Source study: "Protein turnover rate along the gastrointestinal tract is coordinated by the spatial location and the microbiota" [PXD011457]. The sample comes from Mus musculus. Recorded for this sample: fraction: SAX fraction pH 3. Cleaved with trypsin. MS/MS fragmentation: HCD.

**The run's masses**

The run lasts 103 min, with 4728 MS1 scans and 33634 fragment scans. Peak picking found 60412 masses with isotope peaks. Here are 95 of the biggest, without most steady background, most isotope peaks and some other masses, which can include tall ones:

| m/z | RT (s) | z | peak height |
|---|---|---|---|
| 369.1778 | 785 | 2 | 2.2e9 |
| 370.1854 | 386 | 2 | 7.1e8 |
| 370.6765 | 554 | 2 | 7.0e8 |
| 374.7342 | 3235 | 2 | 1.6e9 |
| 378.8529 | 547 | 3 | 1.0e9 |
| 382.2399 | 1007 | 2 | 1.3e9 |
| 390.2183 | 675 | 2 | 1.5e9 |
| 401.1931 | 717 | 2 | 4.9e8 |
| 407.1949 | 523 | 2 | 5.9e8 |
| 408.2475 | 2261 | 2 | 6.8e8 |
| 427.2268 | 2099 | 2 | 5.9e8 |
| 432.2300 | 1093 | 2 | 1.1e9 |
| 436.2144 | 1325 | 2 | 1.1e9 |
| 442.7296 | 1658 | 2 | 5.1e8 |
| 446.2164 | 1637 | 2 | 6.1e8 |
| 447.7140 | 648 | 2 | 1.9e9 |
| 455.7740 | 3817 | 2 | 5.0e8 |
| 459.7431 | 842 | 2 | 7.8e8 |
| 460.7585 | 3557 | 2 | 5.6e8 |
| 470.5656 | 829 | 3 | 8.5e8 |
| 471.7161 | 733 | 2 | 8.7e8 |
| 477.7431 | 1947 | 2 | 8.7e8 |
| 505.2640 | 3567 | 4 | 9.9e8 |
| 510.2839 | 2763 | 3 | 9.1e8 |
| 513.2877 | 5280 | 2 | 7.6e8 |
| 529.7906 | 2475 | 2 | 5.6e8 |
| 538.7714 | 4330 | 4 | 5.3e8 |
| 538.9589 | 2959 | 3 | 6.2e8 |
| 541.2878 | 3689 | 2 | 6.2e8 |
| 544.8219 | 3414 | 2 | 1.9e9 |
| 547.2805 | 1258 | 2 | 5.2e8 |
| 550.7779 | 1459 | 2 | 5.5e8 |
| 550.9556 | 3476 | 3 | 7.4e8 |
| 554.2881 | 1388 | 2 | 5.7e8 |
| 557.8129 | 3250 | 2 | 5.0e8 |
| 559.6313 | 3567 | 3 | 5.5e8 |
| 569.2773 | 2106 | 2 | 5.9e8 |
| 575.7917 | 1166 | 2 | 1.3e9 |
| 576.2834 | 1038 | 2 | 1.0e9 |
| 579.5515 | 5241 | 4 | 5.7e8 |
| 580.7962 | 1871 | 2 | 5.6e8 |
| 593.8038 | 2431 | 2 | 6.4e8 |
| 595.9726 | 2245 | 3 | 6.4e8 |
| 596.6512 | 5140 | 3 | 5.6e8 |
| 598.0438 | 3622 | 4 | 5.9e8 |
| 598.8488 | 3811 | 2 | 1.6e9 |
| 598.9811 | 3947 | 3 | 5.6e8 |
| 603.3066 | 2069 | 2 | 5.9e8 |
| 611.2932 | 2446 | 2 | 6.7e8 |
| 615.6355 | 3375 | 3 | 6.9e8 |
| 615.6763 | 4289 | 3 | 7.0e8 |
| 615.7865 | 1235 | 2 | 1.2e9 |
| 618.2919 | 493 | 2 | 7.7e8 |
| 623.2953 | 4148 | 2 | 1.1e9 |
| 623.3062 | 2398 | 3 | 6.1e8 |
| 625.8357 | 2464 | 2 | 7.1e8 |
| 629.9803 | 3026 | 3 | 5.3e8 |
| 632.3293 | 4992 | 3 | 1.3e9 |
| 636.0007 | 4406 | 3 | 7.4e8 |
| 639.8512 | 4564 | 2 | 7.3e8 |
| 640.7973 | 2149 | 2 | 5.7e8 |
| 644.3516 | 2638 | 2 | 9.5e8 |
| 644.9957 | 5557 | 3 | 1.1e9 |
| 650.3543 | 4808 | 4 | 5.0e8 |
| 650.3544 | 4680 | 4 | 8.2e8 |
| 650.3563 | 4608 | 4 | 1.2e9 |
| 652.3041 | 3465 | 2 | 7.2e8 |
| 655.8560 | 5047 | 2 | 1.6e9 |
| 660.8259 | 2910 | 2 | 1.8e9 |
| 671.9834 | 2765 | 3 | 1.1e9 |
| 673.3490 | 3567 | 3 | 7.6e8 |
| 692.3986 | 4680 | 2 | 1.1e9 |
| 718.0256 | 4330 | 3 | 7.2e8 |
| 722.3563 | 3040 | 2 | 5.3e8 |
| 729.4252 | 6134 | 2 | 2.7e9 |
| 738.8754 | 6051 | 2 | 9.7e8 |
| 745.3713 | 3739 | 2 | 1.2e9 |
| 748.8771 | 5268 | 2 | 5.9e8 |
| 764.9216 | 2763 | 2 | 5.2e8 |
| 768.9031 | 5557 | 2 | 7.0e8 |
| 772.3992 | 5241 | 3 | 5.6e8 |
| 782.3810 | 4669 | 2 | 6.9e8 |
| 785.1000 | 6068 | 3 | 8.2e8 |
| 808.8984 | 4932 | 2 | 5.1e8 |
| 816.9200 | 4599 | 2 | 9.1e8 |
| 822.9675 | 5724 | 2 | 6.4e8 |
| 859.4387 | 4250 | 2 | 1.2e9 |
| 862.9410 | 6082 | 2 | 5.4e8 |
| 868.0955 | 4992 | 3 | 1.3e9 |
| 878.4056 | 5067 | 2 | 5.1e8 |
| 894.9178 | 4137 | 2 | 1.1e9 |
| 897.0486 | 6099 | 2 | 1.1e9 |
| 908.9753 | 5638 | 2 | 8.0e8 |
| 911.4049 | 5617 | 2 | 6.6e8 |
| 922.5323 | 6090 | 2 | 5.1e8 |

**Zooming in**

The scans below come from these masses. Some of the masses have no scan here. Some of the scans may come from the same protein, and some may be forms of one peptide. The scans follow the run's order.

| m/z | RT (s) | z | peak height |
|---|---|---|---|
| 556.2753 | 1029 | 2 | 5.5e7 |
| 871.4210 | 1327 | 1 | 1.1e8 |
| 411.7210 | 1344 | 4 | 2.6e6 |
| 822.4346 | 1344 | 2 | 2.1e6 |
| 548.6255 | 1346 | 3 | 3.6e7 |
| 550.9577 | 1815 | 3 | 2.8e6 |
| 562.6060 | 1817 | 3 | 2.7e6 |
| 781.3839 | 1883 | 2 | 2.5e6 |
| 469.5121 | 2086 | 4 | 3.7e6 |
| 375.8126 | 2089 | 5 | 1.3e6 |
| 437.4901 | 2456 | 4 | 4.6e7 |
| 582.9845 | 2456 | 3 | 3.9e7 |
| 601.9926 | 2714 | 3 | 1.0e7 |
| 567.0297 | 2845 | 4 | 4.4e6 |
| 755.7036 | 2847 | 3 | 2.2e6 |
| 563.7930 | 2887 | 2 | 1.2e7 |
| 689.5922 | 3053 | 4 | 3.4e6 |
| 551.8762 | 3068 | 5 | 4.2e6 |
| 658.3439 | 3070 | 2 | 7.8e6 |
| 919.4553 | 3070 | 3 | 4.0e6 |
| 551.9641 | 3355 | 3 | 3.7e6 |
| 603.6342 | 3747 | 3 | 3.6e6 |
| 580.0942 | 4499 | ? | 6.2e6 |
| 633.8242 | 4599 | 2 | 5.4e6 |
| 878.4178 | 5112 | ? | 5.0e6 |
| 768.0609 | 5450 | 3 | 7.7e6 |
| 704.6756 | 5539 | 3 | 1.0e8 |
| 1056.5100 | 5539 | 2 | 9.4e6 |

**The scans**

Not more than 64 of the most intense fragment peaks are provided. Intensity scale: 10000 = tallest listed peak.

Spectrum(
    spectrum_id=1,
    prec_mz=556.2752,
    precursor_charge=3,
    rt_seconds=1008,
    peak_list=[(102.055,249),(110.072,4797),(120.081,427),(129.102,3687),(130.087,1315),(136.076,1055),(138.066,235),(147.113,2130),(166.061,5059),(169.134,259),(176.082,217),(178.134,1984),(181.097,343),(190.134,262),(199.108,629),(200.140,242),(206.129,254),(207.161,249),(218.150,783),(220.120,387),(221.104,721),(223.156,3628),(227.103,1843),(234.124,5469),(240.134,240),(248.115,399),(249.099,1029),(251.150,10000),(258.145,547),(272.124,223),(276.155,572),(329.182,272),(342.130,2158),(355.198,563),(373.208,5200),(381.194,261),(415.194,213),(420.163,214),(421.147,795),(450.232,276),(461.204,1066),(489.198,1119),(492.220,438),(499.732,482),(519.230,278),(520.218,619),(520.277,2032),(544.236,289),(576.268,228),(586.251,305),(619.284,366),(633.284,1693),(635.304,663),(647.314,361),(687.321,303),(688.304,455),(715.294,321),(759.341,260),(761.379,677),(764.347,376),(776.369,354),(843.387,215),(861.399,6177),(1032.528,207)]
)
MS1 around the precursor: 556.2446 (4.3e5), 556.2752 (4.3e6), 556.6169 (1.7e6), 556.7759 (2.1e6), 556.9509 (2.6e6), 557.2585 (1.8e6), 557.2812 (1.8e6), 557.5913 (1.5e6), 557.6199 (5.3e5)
Labelled peaks: none
Proposed sequence: unassigned
Several fragments fit a peptide of similar m/z: LHPEDFPEK, charge 2, m/z 556.28; its peaks: y1 147.113; b2 251.150; y2 276.155; y3 373.208; y4 520.277; y5 635.304; y6 764.347; y7 861.399

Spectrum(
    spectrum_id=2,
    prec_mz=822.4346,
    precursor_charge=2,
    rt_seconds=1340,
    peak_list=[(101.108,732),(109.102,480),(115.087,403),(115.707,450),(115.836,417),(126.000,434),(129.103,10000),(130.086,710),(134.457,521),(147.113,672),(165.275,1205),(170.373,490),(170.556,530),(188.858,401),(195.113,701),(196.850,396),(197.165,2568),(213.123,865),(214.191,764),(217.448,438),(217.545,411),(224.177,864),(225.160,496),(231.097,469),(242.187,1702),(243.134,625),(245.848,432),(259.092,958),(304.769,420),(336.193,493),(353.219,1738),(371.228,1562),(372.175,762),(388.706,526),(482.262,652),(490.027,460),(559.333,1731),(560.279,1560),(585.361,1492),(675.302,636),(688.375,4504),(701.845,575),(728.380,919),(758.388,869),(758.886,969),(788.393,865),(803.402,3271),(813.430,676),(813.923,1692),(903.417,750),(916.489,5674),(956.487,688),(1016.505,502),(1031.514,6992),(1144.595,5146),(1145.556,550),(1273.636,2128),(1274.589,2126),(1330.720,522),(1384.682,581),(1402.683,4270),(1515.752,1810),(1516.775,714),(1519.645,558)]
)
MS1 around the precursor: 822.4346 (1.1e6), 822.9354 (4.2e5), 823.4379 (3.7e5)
Labelled peaks: y1 147.113; y4 559.333; y5 688.375; y6 803.402; y7 916.489; y8 1031.514; y9 1144.595; y10 1273.636; y11 1402.683; y11++ 701.845; y12 1515.752; y12++ 758.388; b2 242.187; b3 371.228; b6 728.380; b8 956.487; y1-H2O 129.103; y1-NH3 130.086; y11-H2O 1384.682; b2-H2O 224.177; b2-NH3 225.160; b3-H2O 353.219; b4-H2O 482.262; a1 101.108; a2 214.191; precursor-H2O++ 813.430; precursor-NH3++ 813.923; int. EE-CO 231.097; int. LE 243.134; int. EE 259.092; int. LEE 372.175; y12++ isotope 758.886
Proposed sequence: KLEELDLDEQQRK 99%
From: Dual specificity mitogen-activated protein kinase kinase 2 (Map2k2, Q63932)

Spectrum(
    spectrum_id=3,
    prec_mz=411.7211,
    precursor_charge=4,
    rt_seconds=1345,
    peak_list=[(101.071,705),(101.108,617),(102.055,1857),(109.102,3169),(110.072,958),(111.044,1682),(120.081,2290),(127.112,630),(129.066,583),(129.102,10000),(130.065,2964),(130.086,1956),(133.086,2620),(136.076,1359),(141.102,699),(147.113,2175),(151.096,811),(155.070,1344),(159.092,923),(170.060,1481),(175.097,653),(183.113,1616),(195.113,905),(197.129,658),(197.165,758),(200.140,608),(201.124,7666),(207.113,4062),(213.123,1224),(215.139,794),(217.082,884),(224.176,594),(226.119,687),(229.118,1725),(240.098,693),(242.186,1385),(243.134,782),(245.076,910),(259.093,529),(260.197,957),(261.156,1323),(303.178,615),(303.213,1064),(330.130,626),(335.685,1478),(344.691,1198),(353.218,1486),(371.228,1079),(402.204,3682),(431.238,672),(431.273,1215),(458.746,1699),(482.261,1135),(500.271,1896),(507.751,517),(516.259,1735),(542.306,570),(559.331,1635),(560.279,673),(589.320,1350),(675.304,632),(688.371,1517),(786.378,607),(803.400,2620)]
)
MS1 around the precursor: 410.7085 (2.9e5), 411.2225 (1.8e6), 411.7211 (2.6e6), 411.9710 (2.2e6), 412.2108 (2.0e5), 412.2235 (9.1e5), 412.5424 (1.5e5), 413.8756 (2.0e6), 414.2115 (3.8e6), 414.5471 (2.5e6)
The same neutral mass as scan 2, at another charge and at about the same time. Recurring here: scan 2's b2, b3, y1, y4, y5 and y6.
Labelled peaks: y1 147.113; y2 303.213; y3 431.273; y4 559.331; y5 688.371; y5++ 344.691; y6 803.400; y6++ 402.204; y7++ 458.746; y8++ 516.259; b2 242.186; b3 371.228; b4 500.271; y1-H2O 129.102; y1-NH3 130.086; y4-NH3 542.306; y5-H2O++ 335.685; y6-NH3 786.378; y8-NH3++ 507.751; b2-H2O 224.176; b3-H2O 353.218; b4-H2O 482.261; a1 101.108; imm(Q) 101.071; imm(E) 102.055
Proposed sequence: KLEELDLDEQQRK 99%
From: Dual specificity mitogen-activated protein kinase kinase 2 (Map2k2, Q63932)

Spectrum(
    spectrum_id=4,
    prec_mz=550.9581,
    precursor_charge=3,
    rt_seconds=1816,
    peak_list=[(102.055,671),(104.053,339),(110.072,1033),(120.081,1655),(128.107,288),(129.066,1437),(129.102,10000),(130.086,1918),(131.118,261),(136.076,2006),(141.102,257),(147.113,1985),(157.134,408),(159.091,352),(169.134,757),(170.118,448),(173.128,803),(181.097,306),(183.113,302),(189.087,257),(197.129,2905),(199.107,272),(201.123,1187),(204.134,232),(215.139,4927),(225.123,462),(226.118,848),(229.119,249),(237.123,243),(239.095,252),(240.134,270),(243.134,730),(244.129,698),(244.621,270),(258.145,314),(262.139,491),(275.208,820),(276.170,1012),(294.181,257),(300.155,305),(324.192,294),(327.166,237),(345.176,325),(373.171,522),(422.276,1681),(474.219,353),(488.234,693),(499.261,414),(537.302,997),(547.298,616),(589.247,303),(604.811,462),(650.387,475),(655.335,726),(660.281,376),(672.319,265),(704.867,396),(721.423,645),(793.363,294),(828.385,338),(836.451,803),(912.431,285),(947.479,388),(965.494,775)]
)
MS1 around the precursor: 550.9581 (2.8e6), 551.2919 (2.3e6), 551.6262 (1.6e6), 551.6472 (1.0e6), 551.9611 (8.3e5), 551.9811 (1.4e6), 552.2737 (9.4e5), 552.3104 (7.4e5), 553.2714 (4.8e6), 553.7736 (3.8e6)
Labelled peaks: y1 147.113; y2 275.208; y3 422.276; y4 537.302; y5 650.387; y6 721.423; y7 836.451; y8 965.494; y9++ 547.298; y10++ 604.811; y11++ 655.335; y12++ 704.867; b2 243.134; y1-H2O 129.102; y1-NH3 130.086; y8-H2O 947.479; b2-H2O 225.123; b3-H2O 324.192; b8-H2O 912.431; a1 102.055; a2 215.139; int. DAL 300.155; int. TDK-H2O 327.166; int. TDK 345.176; int. DKE 373.171; int. TDKE 474.219; imm(F) 120.081
Proposed sequence: EIVTDKEDALDFKK 99%
From: Cyclin-dependent kinase 13 (Cdk13, Q69ZA1)

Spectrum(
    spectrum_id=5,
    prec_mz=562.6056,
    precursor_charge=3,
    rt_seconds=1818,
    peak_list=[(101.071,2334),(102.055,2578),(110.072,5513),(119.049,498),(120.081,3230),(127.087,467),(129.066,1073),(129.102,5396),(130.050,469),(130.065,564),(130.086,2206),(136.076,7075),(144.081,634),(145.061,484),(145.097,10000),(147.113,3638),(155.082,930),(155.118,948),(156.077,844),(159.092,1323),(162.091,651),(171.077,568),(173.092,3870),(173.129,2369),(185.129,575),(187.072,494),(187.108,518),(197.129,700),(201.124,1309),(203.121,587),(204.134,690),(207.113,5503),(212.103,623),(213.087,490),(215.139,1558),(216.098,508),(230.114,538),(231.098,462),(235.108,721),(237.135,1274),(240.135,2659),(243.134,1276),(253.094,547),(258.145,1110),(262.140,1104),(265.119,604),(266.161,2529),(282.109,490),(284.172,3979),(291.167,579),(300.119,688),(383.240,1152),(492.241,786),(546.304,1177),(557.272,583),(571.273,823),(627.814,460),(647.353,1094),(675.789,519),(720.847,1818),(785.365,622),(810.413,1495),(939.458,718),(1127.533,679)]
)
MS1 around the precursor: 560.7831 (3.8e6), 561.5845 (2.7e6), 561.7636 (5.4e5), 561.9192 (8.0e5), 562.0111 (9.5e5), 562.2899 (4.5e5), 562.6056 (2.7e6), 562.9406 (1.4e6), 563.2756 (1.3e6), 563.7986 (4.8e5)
Labelled peaks: y1 147.113; y2 284.172; y3 383.240; y4 546.304; y5 647.353; y6 810.413; y7 939.458; y9 1127.533; b2 173.092; b3 230.114; y1-H2O 129.102; y1-NH3 130.086; y2-H2O 266.161; b2-H2O 155.082; b3-H2O 212.103; a2 145.097; int. AG-CO 101.071; int. AG 129.066; int. GS 145.061; int. SL-CO 173.129; int. SL 201.124; int. TE-H2O 213.087; int. LE-CO 215.139; int. AGS 216.098; int. TE 231.098; int. VH 237.135; int. GSL-H2O 240.135; int. LE 243.134; int. GSL 258.145; int. YT 265.119; imm(E) 102.055; imm(H) 110.072; imm(Y) 136.076
Proposed sequence: TAGSLESTEYTYVHK 99%
From: Pyridoxal-dependent decarboxylase domain-containing protein 1 (Pdxdc1, Q99K01)

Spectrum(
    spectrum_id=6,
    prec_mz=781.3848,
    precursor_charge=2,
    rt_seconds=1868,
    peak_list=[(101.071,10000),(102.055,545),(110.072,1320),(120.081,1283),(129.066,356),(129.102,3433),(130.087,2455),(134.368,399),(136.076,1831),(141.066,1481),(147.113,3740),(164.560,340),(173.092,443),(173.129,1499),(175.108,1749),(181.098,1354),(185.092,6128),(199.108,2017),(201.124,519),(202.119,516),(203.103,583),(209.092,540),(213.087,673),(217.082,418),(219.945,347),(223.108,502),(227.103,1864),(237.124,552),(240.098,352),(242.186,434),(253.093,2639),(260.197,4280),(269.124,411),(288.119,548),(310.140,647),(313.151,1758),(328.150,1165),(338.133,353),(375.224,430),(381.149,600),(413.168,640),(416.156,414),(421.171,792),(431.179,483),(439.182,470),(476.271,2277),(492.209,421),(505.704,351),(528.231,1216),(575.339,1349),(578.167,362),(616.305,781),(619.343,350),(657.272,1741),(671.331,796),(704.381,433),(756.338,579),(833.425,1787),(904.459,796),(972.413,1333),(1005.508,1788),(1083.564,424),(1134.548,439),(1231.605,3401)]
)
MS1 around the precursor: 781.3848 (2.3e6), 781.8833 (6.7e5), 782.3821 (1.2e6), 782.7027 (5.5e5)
Labelled peaks: y1 147.113; y2 260.197; y3 375.224; y4 476.271; y5 575.339; y6 704.381; y7 833.425; y8 904.459; y9 1005.508; y10 1134.548; y11 1231.605; y11++ 616.305; b2 203.103; y1-H2O 129.102; y1-NH3 130.087; y2-H2O 242.186; y12-H2O++ 671.331; b2-H2O 185.092; b3-H2O 313.151; a2 175.108; int. TA 173.092; int. VT-CO 173.129; int. PE-CO 199.108; int. VT 201.124; int. PE-H2O 209.092; int. TD 217.082; int. PE 227.103; int. PET-H2O 310.140; int. PET 328.150; int. ETAE 431.179; int. PETAE 528.231; int. PETAEE 657.272; imm(Q) 101.071; imm(E) 102.055
Proposed sequence: TTQPETAEEVTDLK 99%
From: Shootin-1 (Shtn1, Q8K2Q9)

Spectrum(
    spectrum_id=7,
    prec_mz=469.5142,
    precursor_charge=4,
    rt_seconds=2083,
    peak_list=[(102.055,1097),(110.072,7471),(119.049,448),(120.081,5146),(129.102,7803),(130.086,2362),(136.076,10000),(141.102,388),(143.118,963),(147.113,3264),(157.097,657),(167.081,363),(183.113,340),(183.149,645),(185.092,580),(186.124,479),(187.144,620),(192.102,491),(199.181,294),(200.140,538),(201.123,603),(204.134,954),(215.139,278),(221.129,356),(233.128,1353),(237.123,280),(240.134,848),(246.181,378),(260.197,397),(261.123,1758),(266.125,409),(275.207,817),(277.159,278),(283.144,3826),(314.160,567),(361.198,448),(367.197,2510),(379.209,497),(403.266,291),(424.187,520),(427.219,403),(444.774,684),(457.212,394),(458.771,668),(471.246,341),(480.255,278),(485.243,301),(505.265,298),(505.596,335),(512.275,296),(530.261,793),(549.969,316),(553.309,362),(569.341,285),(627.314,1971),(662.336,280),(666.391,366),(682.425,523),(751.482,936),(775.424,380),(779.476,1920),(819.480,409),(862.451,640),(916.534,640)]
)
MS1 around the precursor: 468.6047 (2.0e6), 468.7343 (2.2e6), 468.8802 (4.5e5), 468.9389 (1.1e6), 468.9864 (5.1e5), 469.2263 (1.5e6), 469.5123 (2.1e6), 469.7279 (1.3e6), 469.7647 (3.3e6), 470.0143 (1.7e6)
Labelled peaks: y1 147.113; y2 275.207; y5 662.336; y6 775.424; y7 862.451; y8++ 480.255; b5 553.309; b5++ 277.159; b6 666.391; b7 779.476; b8 916.534; b8++ 458.771; y1-H2O 129.102; y1-NH3 130.086; y6-H2O++ 379.209; y8-H2O++ 471.246; a2 183.149; a7 751.482; int. PSLE 427.219; imm(E) 102.055; imm(H) 110.072
Proposed sequence: PLARDLLHPSLEEEKK 99%
From: Small ribosomal subunit protein eS27-like (Rps27l, Q6ZWY3)

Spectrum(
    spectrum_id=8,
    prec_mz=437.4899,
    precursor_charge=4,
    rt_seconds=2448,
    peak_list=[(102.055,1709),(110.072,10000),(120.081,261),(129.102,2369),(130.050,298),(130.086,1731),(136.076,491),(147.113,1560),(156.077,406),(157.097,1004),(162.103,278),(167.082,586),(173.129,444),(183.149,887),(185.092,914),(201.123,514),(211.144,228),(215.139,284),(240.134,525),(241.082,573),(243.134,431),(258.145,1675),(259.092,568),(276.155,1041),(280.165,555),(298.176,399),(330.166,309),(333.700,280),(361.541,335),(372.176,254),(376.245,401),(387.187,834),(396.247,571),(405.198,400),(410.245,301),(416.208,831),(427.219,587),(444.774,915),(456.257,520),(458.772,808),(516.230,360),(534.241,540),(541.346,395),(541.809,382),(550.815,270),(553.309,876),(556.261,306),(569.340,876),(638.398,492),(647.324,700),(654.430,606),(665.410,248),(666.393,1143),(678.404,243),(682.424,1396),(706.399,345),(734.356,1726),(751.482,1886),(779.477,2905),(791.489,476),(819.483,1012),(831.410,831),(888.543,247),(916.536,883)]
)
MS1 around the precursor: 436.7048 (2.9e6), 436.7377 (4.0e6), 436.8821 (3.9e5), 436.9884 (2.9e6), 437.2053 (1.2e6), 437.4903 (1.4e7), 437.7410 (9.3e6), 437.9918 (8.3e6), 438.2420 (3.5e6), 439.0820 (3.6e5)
Against scan 7, the neutral mass is about 128.10 Da lighter. Recurring here: scan 7's b5, b6, b7, b8, b8++ and y1. Shifted by that mass, divided by the ion's charge: scan 7's y5 to 534.241 (y4 here), y6 to 647.324 (y5 here), y7 to 734.356 (y6 here), y8++ to 416.208 (y7++ here).
Labelled peaks: y1 147.113; y2 276.155; y3 405.198; y4 534.241; y5 647.324; y6 734.356; y7 831.410; y7++ 416.208; b2 211.144; b5 553.309; b6 666.393; b6++ 333.700; b7 779.477; b8 916.536; b8++ 458.772; b10++ 550.815; y1-H2O 129.102; y1-NH3 130.086; y2-H2O 258.145; y3-H2O 387.187; y4-H2O 516.230; b10-H2O++ 541.809; a2 183.149; a6 638.398; a7 751.482; a8 888.543; int. PS-CO 157.097; int. PS-H2O 167.082; int. SL-CO 173.129; int. PS 185.092; int. SL 201.123; int. LE-CO 215.139; int. EE-H2O 241.082; int. LE 243.134; int. EE 259.092; int. PSL-H2O 280.165; int. PSL 298.176; int. SLE 330.166; int. LEE 372.176; int. PSLE 427.219; int. LARD 456.257; int. PSLEE 556.261; imm(E) 102.055; imm(H) 110.072
Proposed sequence: PLARDLLHPSLEEEK 99%
From: Small ribosomal subunit protein eS27-like (Rps27l, Q6ZWY3)

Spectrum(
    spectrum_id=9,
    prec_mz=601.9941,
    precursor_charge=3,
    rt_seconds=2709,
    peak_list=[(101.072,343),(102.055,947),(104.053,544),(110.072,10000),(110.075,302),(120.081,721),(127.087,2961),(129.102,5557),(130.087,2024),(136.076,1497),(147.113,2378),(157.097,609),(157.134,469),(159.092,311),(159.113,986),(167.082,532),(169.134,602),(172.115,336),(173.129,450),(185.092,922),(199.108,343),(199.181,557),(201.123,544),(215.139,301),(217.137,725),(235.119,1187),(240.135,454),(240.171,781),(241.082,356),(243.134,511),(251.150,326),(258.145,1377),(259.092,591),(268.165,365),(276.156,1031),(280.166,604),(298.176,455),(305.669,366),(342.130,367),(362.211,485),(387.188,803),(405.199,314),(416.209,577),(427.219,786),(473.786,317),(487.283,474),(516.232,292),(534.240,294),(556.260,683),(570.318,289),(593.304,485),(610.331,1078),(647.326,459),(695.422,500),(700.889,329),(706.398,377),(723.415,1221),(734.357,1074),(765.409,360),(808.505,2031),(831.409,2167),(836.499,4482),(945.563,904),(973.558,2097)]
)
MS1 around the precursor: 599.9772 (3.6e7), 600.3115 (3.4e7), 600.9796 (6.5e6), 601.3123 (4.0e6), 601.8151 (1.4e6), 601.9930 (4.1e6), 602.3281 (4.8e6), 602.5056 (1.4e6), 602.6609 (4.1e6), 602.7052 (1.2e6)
Against scan 8, the neutral mass is about 57.03 Da heavier. The peaks in common include scan 8's y1, y2, y3, y4, y5, y6, y7 and y7++. Moved by the same mass, divided by the ion's charge: scan 8's b5 to 610.331, b6 to 723.415, b6++ to 362.211, b7 to 836.499, b8 to 973.558.
Labelled peaks: y1 147.113; y2 276.156; y3 405.199; y4 534.240; y5 647.326; y6 734.357; y7 831.409; y7++ 416.209; b2 268.165; b5 610.331; b5++ 305.669; b6 723.415; b6++ 362.211; b7 836.499; b8 973.558; b8++ 487.283; y1-H2O 129.102; y1-NH3 130.087; y2-H2O 258.145; y3-H2O 387.188; y4-H2O 516.232; b5-NH3 593.304; b10-H2O++ 570.318; a1 127.087; a2 240.171; a6 695.422; a7 808.505; a8 945.563; int. PS-CO 157.097; int. PS-H2O 167.082; int. SL-CO 173.129; int. PS 185.092; int. SL 201.123; int. LE-CO 215.139; int. HP 235.119; int. EE-H2O 241.082; int. LE 243.134; int. LH 251.150; int. EE 259.092; int. PSL-H2O 280.166; int. PSL 298.176; int. PSLE 427.219; int. PSLEE 556.260; imm(E) 102.055; imm(H) 110.072
Proposed sequence: [Carbamidomethyl]-PLARDLLHPSLEEEK 75%
From: Small ribosomal subunit protein eS27-like (Rps27l, Q6ZWY3), if the peptide is right

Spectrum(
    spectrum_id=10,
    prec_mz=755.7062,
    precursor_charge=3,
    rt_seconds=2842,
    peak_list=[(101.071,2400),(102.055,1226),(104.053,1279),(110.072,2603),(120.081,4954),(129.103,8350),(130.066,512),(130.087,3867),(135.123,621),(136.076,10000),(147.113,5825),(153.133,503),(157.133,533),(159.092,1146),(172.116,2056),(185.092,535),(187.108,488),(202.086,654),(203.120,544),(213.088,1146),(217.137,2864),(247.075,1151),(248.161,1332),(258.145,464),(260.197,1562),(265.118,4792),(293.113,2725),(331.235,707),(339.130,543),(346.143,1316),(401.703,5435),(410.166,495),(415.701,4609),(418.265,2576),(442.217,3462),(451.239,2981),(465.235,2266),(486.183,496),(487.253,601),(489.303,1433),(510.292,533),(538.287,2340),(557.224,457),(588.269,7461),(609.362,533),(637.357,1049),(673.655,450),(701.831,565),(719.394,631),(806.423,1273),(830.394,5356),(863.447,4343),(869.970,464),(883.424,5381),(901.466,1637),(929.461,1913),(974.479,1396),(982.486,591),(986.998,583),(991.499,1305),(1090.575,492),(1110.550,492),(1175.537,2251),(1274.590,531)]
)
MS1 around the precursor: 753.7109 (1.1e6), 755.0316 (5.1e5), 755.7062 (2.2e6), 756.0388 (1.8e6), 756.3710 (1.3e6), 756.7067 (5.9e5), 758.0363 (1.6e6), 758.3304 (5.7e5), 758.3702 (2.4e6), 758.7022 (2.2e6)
Labelled peaks: y1 147.113; y2 260.197; y3 331.235; y4 418.265; y5 489.303; y7 719.394; y8 806.423; y9 863.447; y10 991.499; y11 1090.575; y18++ 986.998; b2 293.113; b6 830.394; b6++ 415.701; b7 929.461; b7++ 465.235; b9 1175.537; b9++ 588.269; b10 1274.590; b11++ 701.831; y1-H2O 129.103; y1-NH3 130.087; y10-NH3 974.479; y10-H2O++ 487.253; a2 265.118; a7 901.466; int. MD 247.075; int. VMD 346.143; int. PRFH 538.287; int. PRFHV 637.357; imm(Q) 101.071; imm(E) 102.055; imm(M) 104.053; imm(H) 110.072; imm(F) 120.081; imm(Y) 136.076
Proposed sequence: YEPRFHVMDVQGSTEASAIK 99%
From: Protein disulfide-isomerase A4 (Pdia4, P08003)

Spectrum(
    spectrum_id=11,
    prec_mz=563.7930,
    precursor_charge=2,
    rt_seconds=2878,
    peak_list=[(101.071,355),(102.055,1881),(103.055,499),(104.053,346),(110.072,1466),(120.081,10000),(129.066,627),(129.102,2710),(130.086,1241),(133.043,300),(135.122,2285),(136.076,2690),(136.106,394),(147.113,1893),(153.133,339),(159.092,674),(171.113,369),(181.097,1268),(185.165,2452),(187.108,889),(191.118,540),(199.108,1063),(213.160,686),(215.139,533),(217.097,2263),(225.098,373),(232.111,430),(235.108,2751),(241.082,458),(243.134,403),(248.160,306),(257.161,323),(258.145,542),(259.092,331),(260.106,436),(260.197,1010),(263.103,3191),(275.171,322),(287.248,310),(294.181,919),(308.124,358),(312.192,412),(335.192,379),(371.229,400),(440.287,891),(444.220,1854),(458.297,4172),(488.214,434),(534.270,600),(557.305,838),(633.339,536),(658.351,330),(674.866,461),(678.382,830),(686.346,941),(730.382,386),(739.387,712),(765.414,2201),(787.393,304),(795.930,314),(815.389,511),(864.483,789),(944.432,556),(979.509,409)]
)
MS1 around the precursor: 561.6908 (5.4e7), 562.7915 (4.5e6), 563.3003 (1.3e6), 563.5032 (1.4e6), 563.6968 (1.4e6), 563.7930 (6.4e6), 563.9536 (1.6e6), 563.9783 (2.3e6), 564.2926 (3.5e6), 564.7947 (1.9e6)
Labelled peaks: y1 147.113; y2 260.197; y4 458.297; y6 678.382; y7 765.414; y8 864.483; y9 979.509; b2 263.103; y1-H2O 129.102; y1-NH3 130.086; y4-H2O 440.287; b5-H2O 488.214; a2 235.108; int. PT-CO 171.113; int. PT-H2O 181.097; int. VS 187.108; int. PT 199.108; int. TI 215.139; int. PTI-H2O 294.181; int. SGY 308.124; int. PTI 312.192; imm(F) 120.081; imm(Y) 136.076
Proposed sequence: FDVSGYPTIK 50%; or FDVSGYPTLK 50%
The I/L forms fit the peaks equally well.
From: Protein disulfide-isomerase A4 (Pdia4, P08003)

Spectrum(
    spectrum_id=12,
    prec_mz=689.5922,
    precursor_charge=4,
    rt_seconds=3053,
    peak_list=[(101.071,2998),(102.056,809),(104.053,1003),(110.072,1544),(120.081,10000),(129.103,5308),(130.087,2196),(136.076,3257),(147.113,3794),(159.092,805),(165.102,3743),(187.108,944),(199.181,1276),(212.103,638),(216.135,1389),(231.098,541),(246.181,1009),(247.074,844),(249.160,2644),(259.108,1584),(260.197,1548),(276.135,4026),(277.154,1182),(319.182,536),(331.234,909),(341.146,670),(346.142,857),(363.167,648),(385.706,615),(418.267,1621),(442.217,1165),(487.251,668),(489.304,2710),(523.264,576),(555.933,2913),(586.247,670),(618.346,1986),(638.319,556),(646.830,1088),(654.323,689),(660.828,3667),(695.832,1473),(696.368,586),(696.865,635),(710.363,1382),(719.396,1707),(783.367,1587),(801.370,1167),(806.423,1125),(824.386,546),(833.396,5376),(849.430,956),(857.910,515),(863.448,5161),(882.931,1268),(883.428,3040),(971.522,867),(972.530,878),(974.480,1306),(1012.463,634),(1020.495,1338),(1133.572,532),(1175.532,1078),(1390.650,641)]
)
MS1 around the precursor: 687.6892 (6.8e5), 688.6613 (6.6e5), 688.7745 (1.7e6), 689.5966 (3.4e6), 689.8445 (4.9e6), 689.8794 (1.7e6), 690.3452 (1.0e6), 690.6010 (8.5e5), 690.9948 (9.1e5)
Compared with scan 10, this peptide measures about 490.24 Da heavier. Recurring here: that scan's y1, y2, y3, y4, y5, y7, y8 and y9. Shifted by that mass, divided by the ion's charge: scan 10's b2 to 783.367 (b6 here), b6++ to 660.828 (b10++ here), b7++ to 710.363 (b11++ here), b9++ to 833.396 (b13++ here).
Labelled peaks: y1 147.113; y2 260.197; y3 331.234; y4 418.267; y5 489.304; y6 618.346; y7 719.396; y8 806.423; y9 863.448; b2 276.135; b3 363.167; b5 654.323; b6 783.367; b10++ 660.828; b11++ 710.363; b13++ 833.396; b13+++ 555.933; b14++ 882.931; y1-H2O 129.103; y1-NH3 130.087; y10-NH3 974.480; y10-H2O++ 487.251; b2-NH3 259.108; b3-NH3 346.142; b13-H2O++ 824.386; int. SK 216.135; int. TE 231.098; int. MD 247.074; imm(Q) 101.071; imm(E) 102.056; imm(M) 104.053; imm(H) 110.072; imm(F) 120.081; imm(Y) 136.076
Proposed sequence: FQSKYEPRFHVMDVQGSTEASAIK 99%
From: Protein disulfide-isomerase A4 (Pdia4, P08003)

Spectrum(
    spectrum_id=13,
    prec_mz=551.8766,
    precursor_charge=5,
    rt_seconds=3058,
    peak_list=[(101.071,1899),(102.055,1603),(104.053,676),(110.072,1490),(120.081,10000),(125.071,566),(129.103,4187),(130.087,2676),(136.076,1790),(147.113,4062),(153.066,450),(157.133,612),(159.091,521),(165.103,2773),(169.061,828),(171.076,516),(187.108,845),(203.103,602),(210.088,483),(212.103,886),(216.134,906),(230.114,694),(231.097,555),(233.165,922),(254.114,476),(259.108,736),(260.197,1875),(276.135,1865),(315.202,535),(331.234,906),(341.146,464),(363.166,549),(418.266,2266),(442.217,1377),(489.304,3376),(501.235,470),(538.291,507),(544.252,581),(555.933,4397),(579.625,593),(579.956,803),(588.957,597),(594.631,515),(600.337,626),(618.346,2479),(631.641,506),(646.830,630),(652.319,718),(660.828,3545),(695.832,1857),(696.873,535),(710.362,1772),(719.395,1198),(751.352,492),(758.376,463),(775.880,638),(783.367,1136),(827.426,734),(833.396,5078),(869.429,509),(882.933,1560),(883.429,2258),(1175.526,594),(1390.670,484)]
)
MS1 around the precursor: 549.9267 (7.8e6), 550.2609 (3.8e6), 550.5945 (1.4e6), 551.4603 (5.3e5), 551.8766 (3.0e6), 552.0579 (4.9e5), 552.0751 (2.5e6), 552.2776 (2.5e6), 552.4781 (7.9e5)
Same neutral mass as scan 12, in a different charge state and at about the same time. Shared peaks include scan 12's b14++, y1, y2, y3, y4, y5, y6 and y7.
Labelled peaks: y1 147.113; y2 260.197; y3 331.234; y4 418.266; y5 489.304; y6 618.346; y7 719.395; b2 276.135; b3 363.166; b6 783.367; b10++ 660.828; b11++ 710.362; b12++ 775.880; b13++ 833.396; b13+++ 555.933; b14++ 882.933; b14+++ 588.957; b15+++ 631.641; y1-H2O 129.103; y1-NH3 130.087; y6-H2O 600.337; b2-NH3 259.108; b10-NH3++ 652.319; int. TE-CO 203.103; int. ASA-H2O 212.103; int. SK 216.134; int. ASA 230.114; int. TE 231.097; int. PRFH 538.291; imm(Q) 101.071; imm(E) 102.055; imm(M) 104.053; imm(H) 110.072; imm(F) 120.081; imm(Y) 136.076; b14++ isotope 883.429
Proposed sequence: FQSKYEPRFHVMDVQGSTEASAIK 99%
From: Protein disulfide-isomerase A4 (Pdia4, P08003)

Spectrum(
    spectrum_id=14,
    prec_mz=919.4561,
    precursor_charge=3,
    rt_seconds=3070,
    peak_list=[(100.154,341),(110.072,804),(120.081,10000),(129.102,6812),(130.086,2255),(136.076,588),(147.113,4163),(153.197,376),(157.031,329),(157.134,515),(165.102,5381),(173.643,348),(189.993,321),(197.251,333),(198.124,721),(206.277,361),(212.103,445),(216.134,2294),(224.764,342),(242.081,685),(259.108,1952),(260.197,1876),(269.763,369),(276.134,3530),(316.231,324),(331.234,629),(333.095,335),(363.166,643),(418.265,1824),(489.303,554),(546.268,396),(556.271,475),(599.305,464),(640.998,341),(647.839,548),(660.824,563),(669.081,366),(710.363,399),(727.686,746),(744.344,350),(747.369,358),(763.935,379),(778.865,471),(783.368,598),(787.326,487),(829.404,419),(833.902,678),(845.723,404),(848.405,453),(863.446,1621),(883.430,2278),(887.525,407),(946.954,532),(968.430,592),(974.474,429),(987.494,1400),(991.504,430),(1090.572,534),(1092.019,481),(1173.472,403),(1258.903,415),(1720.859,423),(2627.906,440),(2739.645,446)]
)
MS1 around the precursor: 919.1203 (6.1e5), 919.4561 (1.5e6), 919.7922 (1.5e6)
Labelled peaks: y1 147.113; y2 260.197; y3 331.234; y4 418.265; y5 489.303; y9 863.446; y10 991.504; y11 1090.572; b2 276.134; b3 363.166; b6 783.368; b10++ 660.824; b11++ 710.363; b15++ 946.954; y1-H2O 129.102; y1-NH3 130.086; y10-NH3 974.474; b2-NH3 259.108; int. SK-H2O 198.124; int. SK 216.134; int. YEPR 546.268; imm(H) 110.072; imm(F) 120.081; imm(Y) 136.076
Proposed sequence: FQSKYEPRFHVMDVQGSTEASAIK at M+1 99%
From: Protein disulfide-isomerase A4 (Pdia4, P08003)

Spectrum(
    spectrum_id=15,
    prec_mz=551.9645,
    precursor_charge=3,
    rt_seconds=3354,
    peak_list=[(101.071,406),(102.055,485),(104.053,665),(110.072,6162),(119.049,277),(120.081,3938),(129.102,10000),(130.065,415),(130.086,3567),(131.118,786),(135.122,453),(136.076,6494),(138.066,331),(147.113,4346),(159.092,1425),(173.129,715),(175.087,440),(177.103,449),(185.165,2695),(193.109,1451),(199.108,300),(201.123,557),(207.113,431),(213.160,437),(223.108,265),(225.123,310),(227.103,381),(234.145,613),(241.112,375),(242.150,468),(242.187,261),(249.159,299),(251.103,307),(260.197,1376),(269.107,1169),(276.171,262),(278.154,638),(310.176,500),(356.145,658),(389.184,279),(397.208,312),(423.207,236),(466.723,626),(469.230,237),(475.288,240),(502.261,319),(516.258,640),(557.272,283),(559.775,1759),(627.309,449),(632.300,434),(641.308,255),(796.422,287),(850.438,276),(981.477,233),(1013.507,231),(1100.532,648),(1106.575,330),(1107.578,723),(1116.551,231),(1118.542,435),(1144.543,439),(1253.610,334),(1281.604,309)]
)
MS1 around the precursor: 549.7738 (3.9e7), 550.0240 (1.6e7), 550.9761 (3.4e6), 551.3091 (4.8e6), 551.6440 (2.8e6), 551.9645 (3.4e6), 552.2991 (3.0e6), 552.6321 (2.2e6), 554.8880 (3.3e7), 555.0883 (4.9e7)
Labelled peaks: y1 147.113; y2 260.197; b2 269.107; b7++ 423.207; b8++ 466.723; b9++ 516.258; b10 1118.542; b10++ 559.775; b11 1281.604; b11++ 641.308; y1-H2O 129.102; y1-NH3 130.086; y2-H2O 242.187; b9-H2O 1013.507; b10-H2O 1100.532; b11-H2O++ 632.300; a2 241.112; a11 1253.610; int. YS-CO 223.108; int. YS 251.103; imm(M) 104.053; imm(H) 110.072; imm(Y) 136.076
Proposed sequence: HMGSRLYSVSYLLK 99%
From: Filamin-A (Flna, Q8BTM8)

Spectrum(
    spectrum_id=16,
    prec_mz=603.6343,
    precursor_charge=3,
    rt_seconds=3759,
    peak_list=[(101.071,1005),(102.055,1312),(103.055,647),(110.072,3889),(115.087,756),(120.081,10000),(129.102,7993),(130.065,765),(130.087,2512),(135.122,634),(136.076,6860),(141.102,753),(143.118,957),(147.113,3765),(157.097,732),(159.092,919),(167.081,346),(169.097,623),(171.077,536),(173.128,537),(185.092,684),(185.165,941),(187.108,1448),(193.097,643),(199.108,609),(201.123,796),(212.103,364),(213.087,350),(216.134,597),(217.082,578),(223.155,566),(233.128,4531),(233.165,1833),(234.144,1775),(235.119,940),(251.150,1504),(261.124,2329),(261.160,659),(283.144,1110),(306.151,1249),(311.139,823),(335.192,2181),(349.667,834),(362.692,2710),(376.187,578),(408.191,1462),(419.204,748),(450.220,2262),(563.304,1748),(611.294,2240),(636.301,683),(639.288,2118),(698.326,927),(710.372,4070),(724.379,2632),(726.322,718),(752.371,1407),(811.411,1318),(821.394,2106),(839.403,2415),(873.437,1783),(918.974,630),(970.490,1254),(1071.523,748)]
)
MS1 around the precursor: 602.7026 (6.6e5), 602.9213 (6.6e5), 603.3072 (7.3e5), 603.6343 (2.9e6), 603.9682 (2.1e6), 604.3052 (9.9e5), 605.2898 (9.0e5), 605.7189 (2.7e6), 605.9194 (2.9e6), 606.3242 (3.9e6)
Labelled peaks: y1 147.113; y2 234.144; y3 335.192; y4 450.220; y5 563.304; y6 710.372; y7 873.437; y8 970.490; b3 419.204; b5 639.288; b6 752.371; b7 839.403; y1-H2O 129.102; y1-NH3 130.087; y2-H2O 216.134; b5-H2O++ 311.139; b7-H2O 821.394; a5 611.294; a6 724.379; a7 811.411; int. SP-CO 157.097; int. SP-H2O 167.081; int. IS-CO 173.128; int. SP 185.092; int. IS 201.123; int. N[Deamidated]T 217.082; int. PY-CO 233.128; int. FI-CO 233.165; int. PY 261.124; int. FI 261.160; int. FIN[Deamidated] 376.187; int. PYF 408.191; int. PYFIN[Deamidated] 636.301; imm(F) 120.081; imm(Y) 136.076
Proposed sequence: FDRGYISPYFIN[Deamidated]TSK 99%
From: 60 kDa heat shock protein, mitochondrial (Hspd1, P63038)

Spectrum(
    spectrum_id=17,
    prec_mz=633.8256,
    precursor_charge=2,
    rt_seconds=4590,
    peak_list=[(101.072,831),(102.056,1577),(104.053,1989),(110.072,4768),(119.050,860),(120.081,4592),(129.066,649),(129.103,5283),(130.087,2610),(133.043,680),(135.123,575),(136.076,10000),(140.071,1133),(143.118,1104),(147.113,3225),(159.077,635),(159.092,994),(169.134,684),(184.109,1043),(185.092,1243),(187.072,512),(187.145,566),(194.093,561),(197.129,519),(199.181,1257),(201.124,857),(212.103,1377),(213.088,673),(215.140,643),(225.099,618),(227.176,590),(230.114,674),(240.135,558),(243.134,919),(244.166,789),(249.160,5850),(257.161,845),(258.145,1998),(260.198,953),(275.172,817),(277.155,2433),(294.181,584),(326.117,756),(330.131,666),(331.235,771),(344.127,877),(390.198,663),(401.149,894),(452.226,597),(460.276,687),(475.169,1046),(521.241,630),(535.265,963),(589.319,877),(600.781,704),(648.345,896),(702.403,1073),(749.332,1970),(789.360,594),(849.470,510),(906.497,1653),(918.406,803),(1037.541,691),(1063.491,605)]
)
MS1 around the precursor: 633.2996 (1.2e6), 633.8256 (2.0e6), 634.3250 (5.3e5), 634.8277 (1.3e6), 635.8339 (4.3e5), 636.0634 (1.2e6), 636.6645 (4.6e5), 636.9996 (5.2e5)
Labelled peaks: y1 147.113; y2 260.198; y3 331.235; y4 460.276; y5 589.319; y6 702.403; y7 849.470; y8 906.497; y9 1037.541; b2 230.114; y1-H2O 129.103; y1-NH3 130.087; b2-H2O 212.103; b2-NH3 213.088; b3-NH3 344.127; b4-NH3 401.149; b7-H2O 789.360; b8-H2O 918.406; a1 101.072; int. EEA 330.131; imm(E) 102.056; imm(M) 104.053; imm(F) 120.081
Proposed sequence: QTMGFLEEALK 99%
From: Exocyst complex component 8 (Exoc8, Q6PGF7)
Probably mixed in: YLILPVHSNIPMMDQK, charge 3, m/z 633.67; its peaks: y2 275.172; b2 277.155; y3 390.198; y4 521.241; y6 749.332; y9 1063.491

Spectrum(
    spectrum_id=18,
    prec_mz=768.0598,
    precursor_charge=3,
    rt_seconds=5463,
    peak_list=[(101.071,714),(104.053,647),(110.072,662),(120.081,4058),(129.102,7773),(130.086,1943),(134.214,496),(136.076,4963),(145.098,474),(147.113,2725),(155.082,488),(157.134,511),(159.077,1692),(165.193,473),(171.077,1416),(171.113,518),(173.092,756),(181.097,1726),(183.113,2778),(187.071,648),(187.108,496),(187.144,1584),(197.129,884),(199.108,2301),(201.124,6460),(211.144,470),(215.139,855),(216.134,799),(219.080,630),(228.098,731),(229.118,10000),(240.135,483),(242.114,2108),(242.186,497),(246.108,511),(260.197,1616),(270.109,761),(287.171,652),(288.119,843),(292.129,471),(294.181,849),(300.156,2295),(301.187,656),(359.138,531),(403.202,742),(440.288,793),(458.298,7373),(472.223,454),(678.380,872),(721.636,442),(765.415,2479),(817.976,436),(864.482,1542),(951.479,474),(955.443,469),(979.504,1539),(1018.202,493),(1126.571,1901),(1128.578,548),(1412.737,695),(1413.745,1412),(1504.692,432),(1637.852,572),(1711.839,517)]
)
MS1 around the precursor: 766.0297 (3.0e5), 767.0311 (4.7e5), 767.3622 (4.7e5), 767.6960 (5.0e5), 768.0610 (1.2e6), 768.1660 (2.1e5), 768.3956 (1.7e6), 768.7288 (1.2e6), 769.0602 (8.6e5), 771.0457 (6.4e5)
Labelled peaks: y1 147.113; y2 260.197; y4 458.298; y6 678.380; y7 765.415; y8 864.482; y9 979.504; y10 1126.571; y13 1412.737; y18++ 951.479; b2 229.118; b3 300.156; y1-H2O 129.102; y1-NH3 130.086; y2-H2O 242.186; y4-H2O 440.288; a2 201.124; int. AT-CO 145.098; int. AT-H2O 155.082; int. SA 159.077; int. PT-CO 171.113; int. AT 173.092; int. PT-H2O 181.097; int. DA 187.071; int. VS 187.108; int. TI-CO 187.144; int. TI-H2O 197.129; int. PT 199.108; int. TI 215.139; int. SK 216.134; int. SM 219.080; int. SAS-H2O 228.098; int. SAS 246.108; int. DAT-H2O 270.109; int. ASK 287.171; int. DAT 288.119; int. ASML 403.202; imm(M) 104.053; imm(F) 120.081; imm(Y) 136.076
Proposed sequence: IDATSASMLASKFDVSGYPTIK 99%
From: Protein disulfide-isomerase A4 (Pdia4, P08003)

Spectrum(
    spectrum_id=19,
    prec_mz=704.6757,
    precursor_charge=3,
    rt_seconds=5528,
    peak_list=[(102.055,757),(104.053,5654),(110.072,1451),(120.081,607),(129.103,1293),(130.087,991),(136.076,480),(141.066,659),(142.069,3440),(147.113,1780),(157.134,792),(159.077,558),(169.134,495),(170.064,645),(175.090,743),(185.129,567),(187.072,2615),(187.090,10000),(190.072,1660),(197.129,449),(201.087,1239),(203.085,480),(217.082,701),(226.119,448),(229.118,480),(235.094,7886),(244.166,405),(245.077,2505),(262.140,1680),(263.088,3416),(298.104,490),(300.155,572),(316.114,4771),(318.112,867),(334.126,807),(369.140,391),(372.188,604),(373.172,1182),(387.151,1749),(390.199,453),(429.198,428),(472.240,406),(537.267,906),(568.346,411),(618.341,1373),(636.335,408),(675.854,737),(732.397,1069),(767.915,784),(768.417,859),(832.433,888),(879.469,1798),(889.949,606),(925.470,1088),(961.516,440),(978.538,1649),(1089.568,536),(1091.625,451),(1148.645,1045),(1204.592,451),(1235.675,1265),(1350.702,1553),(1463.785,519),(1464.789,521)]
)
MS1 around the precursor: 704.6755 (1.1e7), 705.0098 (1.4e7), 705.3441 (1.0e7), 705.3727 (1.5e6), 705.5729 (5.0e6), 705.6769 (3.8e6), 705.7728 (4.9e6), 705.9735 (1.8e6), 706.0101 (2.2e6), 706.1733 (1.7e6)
Labelled peaks: y1 147.113; y2 262.140; y3 390.199; y4 537.267; y5 636.335; y7 879.469; y8 978.538; y9 1091.625; y10 1148.645; y11 1235.675; y11++ 618.341; y12 1350.702; y12++ 675.854; y13 1463.785; y13++ 732.397; y14++ 767.915; y15++ 832.433; y16++ 889.949; y17++ 925.470; b2 263.088; b3 334.126; y1-H2O 129.103; y1-NH3 130.087; y3-H2O 372.188; y3-NH3 373.172; y3-NH3++ 187.090; y8-NH3 961.516; b2-H2O 245.077; b3-H2O 316.114; a2 235.094; int. AL-CO 157.134; int. AD-CO 159.077; int. MA-CO 175.090; int. AL 185.129; int. AD 187.072; int. EA 201.087; int. MA 203.085; int. LD 229.118; int. ALD 300.155; int. MAD 318.112; int. ADEA 387.151; int. DEAL 429.198; imm(E) 102.055; imm(M) 104.053; imm(F) 120.081; y14++ isotope 768.417; y13 isotope 1464.789
Proposed sequence: MMADEALDSGLVSRVFQDK 99%
From: Delta(3,5)-Delta(2,4)-dienoyl-CoA isomerase, mitochondrial (Ech1, O35459)

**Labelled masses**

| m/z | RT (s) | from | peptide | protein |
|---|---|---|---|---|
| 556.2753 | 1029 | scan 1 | unassigned | - |
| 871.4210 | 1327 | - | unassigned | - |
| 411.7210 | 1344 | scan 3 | KLEELDLDEQQRK | Map2k2 |
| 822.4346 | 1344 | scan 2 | KLEELDLDEQQRK | Map2k2 |
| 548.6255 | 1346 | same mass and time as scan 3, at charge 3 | KLEELDLDEQQRK | Map2k2 |
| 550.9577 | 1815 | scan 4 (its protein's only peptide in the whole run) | EIVTDKEDALDFKK | Cdk13 (rests on one peptide) |
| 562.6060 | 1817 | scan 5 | TAGSLESTEYTYVHK | Pdxdc1 |
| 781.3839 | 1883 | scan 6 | TTQPETAEEVTDLK | Shtn1 |
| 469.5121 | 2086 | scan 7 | PLARDLLHPSLEEEKK | Rps27l |
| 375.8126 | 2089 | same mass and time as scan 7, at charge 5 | PLARDLLHPSLEEEKK | Rps27l |
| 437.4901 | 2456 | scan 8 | PLARDLLHPSLEEEK | Rps27l |
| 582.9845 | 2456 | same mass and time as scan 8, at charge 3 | PLARDLLHPSLEEEK | Rps27l |
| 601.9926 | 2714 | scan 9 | [Carbamidomethyl]-PLARDLLHPSLEEEK (uncertain) | Rps27l, if the peptide is right |
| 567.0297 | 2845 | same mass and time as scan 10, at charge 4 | YEPRFHVMDVQGSTEASAIK | Pdia4 |
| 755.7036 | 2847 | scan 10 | YEPRFHVMDVQGSTEASAIK | Pdia4 |
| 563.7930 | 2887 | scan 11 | FDVSGYPTIK (I or L uncertain) | Pdia4 |
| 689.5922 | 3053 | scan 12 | FQSKYEPRFHVMDVQGSTEASAIK | Pdia4 |
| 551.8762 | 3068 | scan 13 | FQSKYEPRFHVMDVQGSTEASAIK | Pdia4 |
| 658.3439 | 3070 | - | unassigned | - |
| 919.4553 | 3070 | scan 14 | FQSKYEPRFHVMDVQGSTEASAIK at M+1 | Pdia4 |
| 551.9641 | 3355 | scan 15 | HMGSRLYSVSYLLK | Flna |
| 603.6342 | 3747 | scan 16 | FDRGYISPYFIN[Deamidated]TSK | Hspd1 |
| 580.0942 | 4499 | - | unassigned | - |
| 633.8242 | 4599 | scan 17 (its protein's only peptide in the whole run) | QTMGFLEEALK | Exoc8 (rests on one peptide) |
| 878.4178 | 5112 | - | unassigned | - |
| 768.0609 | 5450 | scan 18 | IDATSASMLASKFDVSGYPTIK | Pdia4 |
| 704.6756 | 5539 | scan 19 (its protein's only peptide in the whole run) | MMADEALDSGLVSRVFQDK | Ech1 (rests on one peptide) |
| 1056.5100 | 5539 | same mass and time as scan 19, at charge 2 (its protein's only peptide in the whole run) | MMADEALDSGLVSRVFQDK | Ech1 (rests on one peptide) |

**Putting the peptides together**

- Scans 7 and 8: 2 peptides of Small ribosomal subunit protein eS27-like (Rps27l, Q6ZWY3). These scans cover residues 2-17 of its 84 residues. Scan 9 may belong here too.
- Scans 10, 11, 12, 13, 14 and 18: 4 peptides of Protein disulfide-isomerase A4 (Pdia4, P08003). These scans cover residues 113-134 and 356-379 of its 638 residues.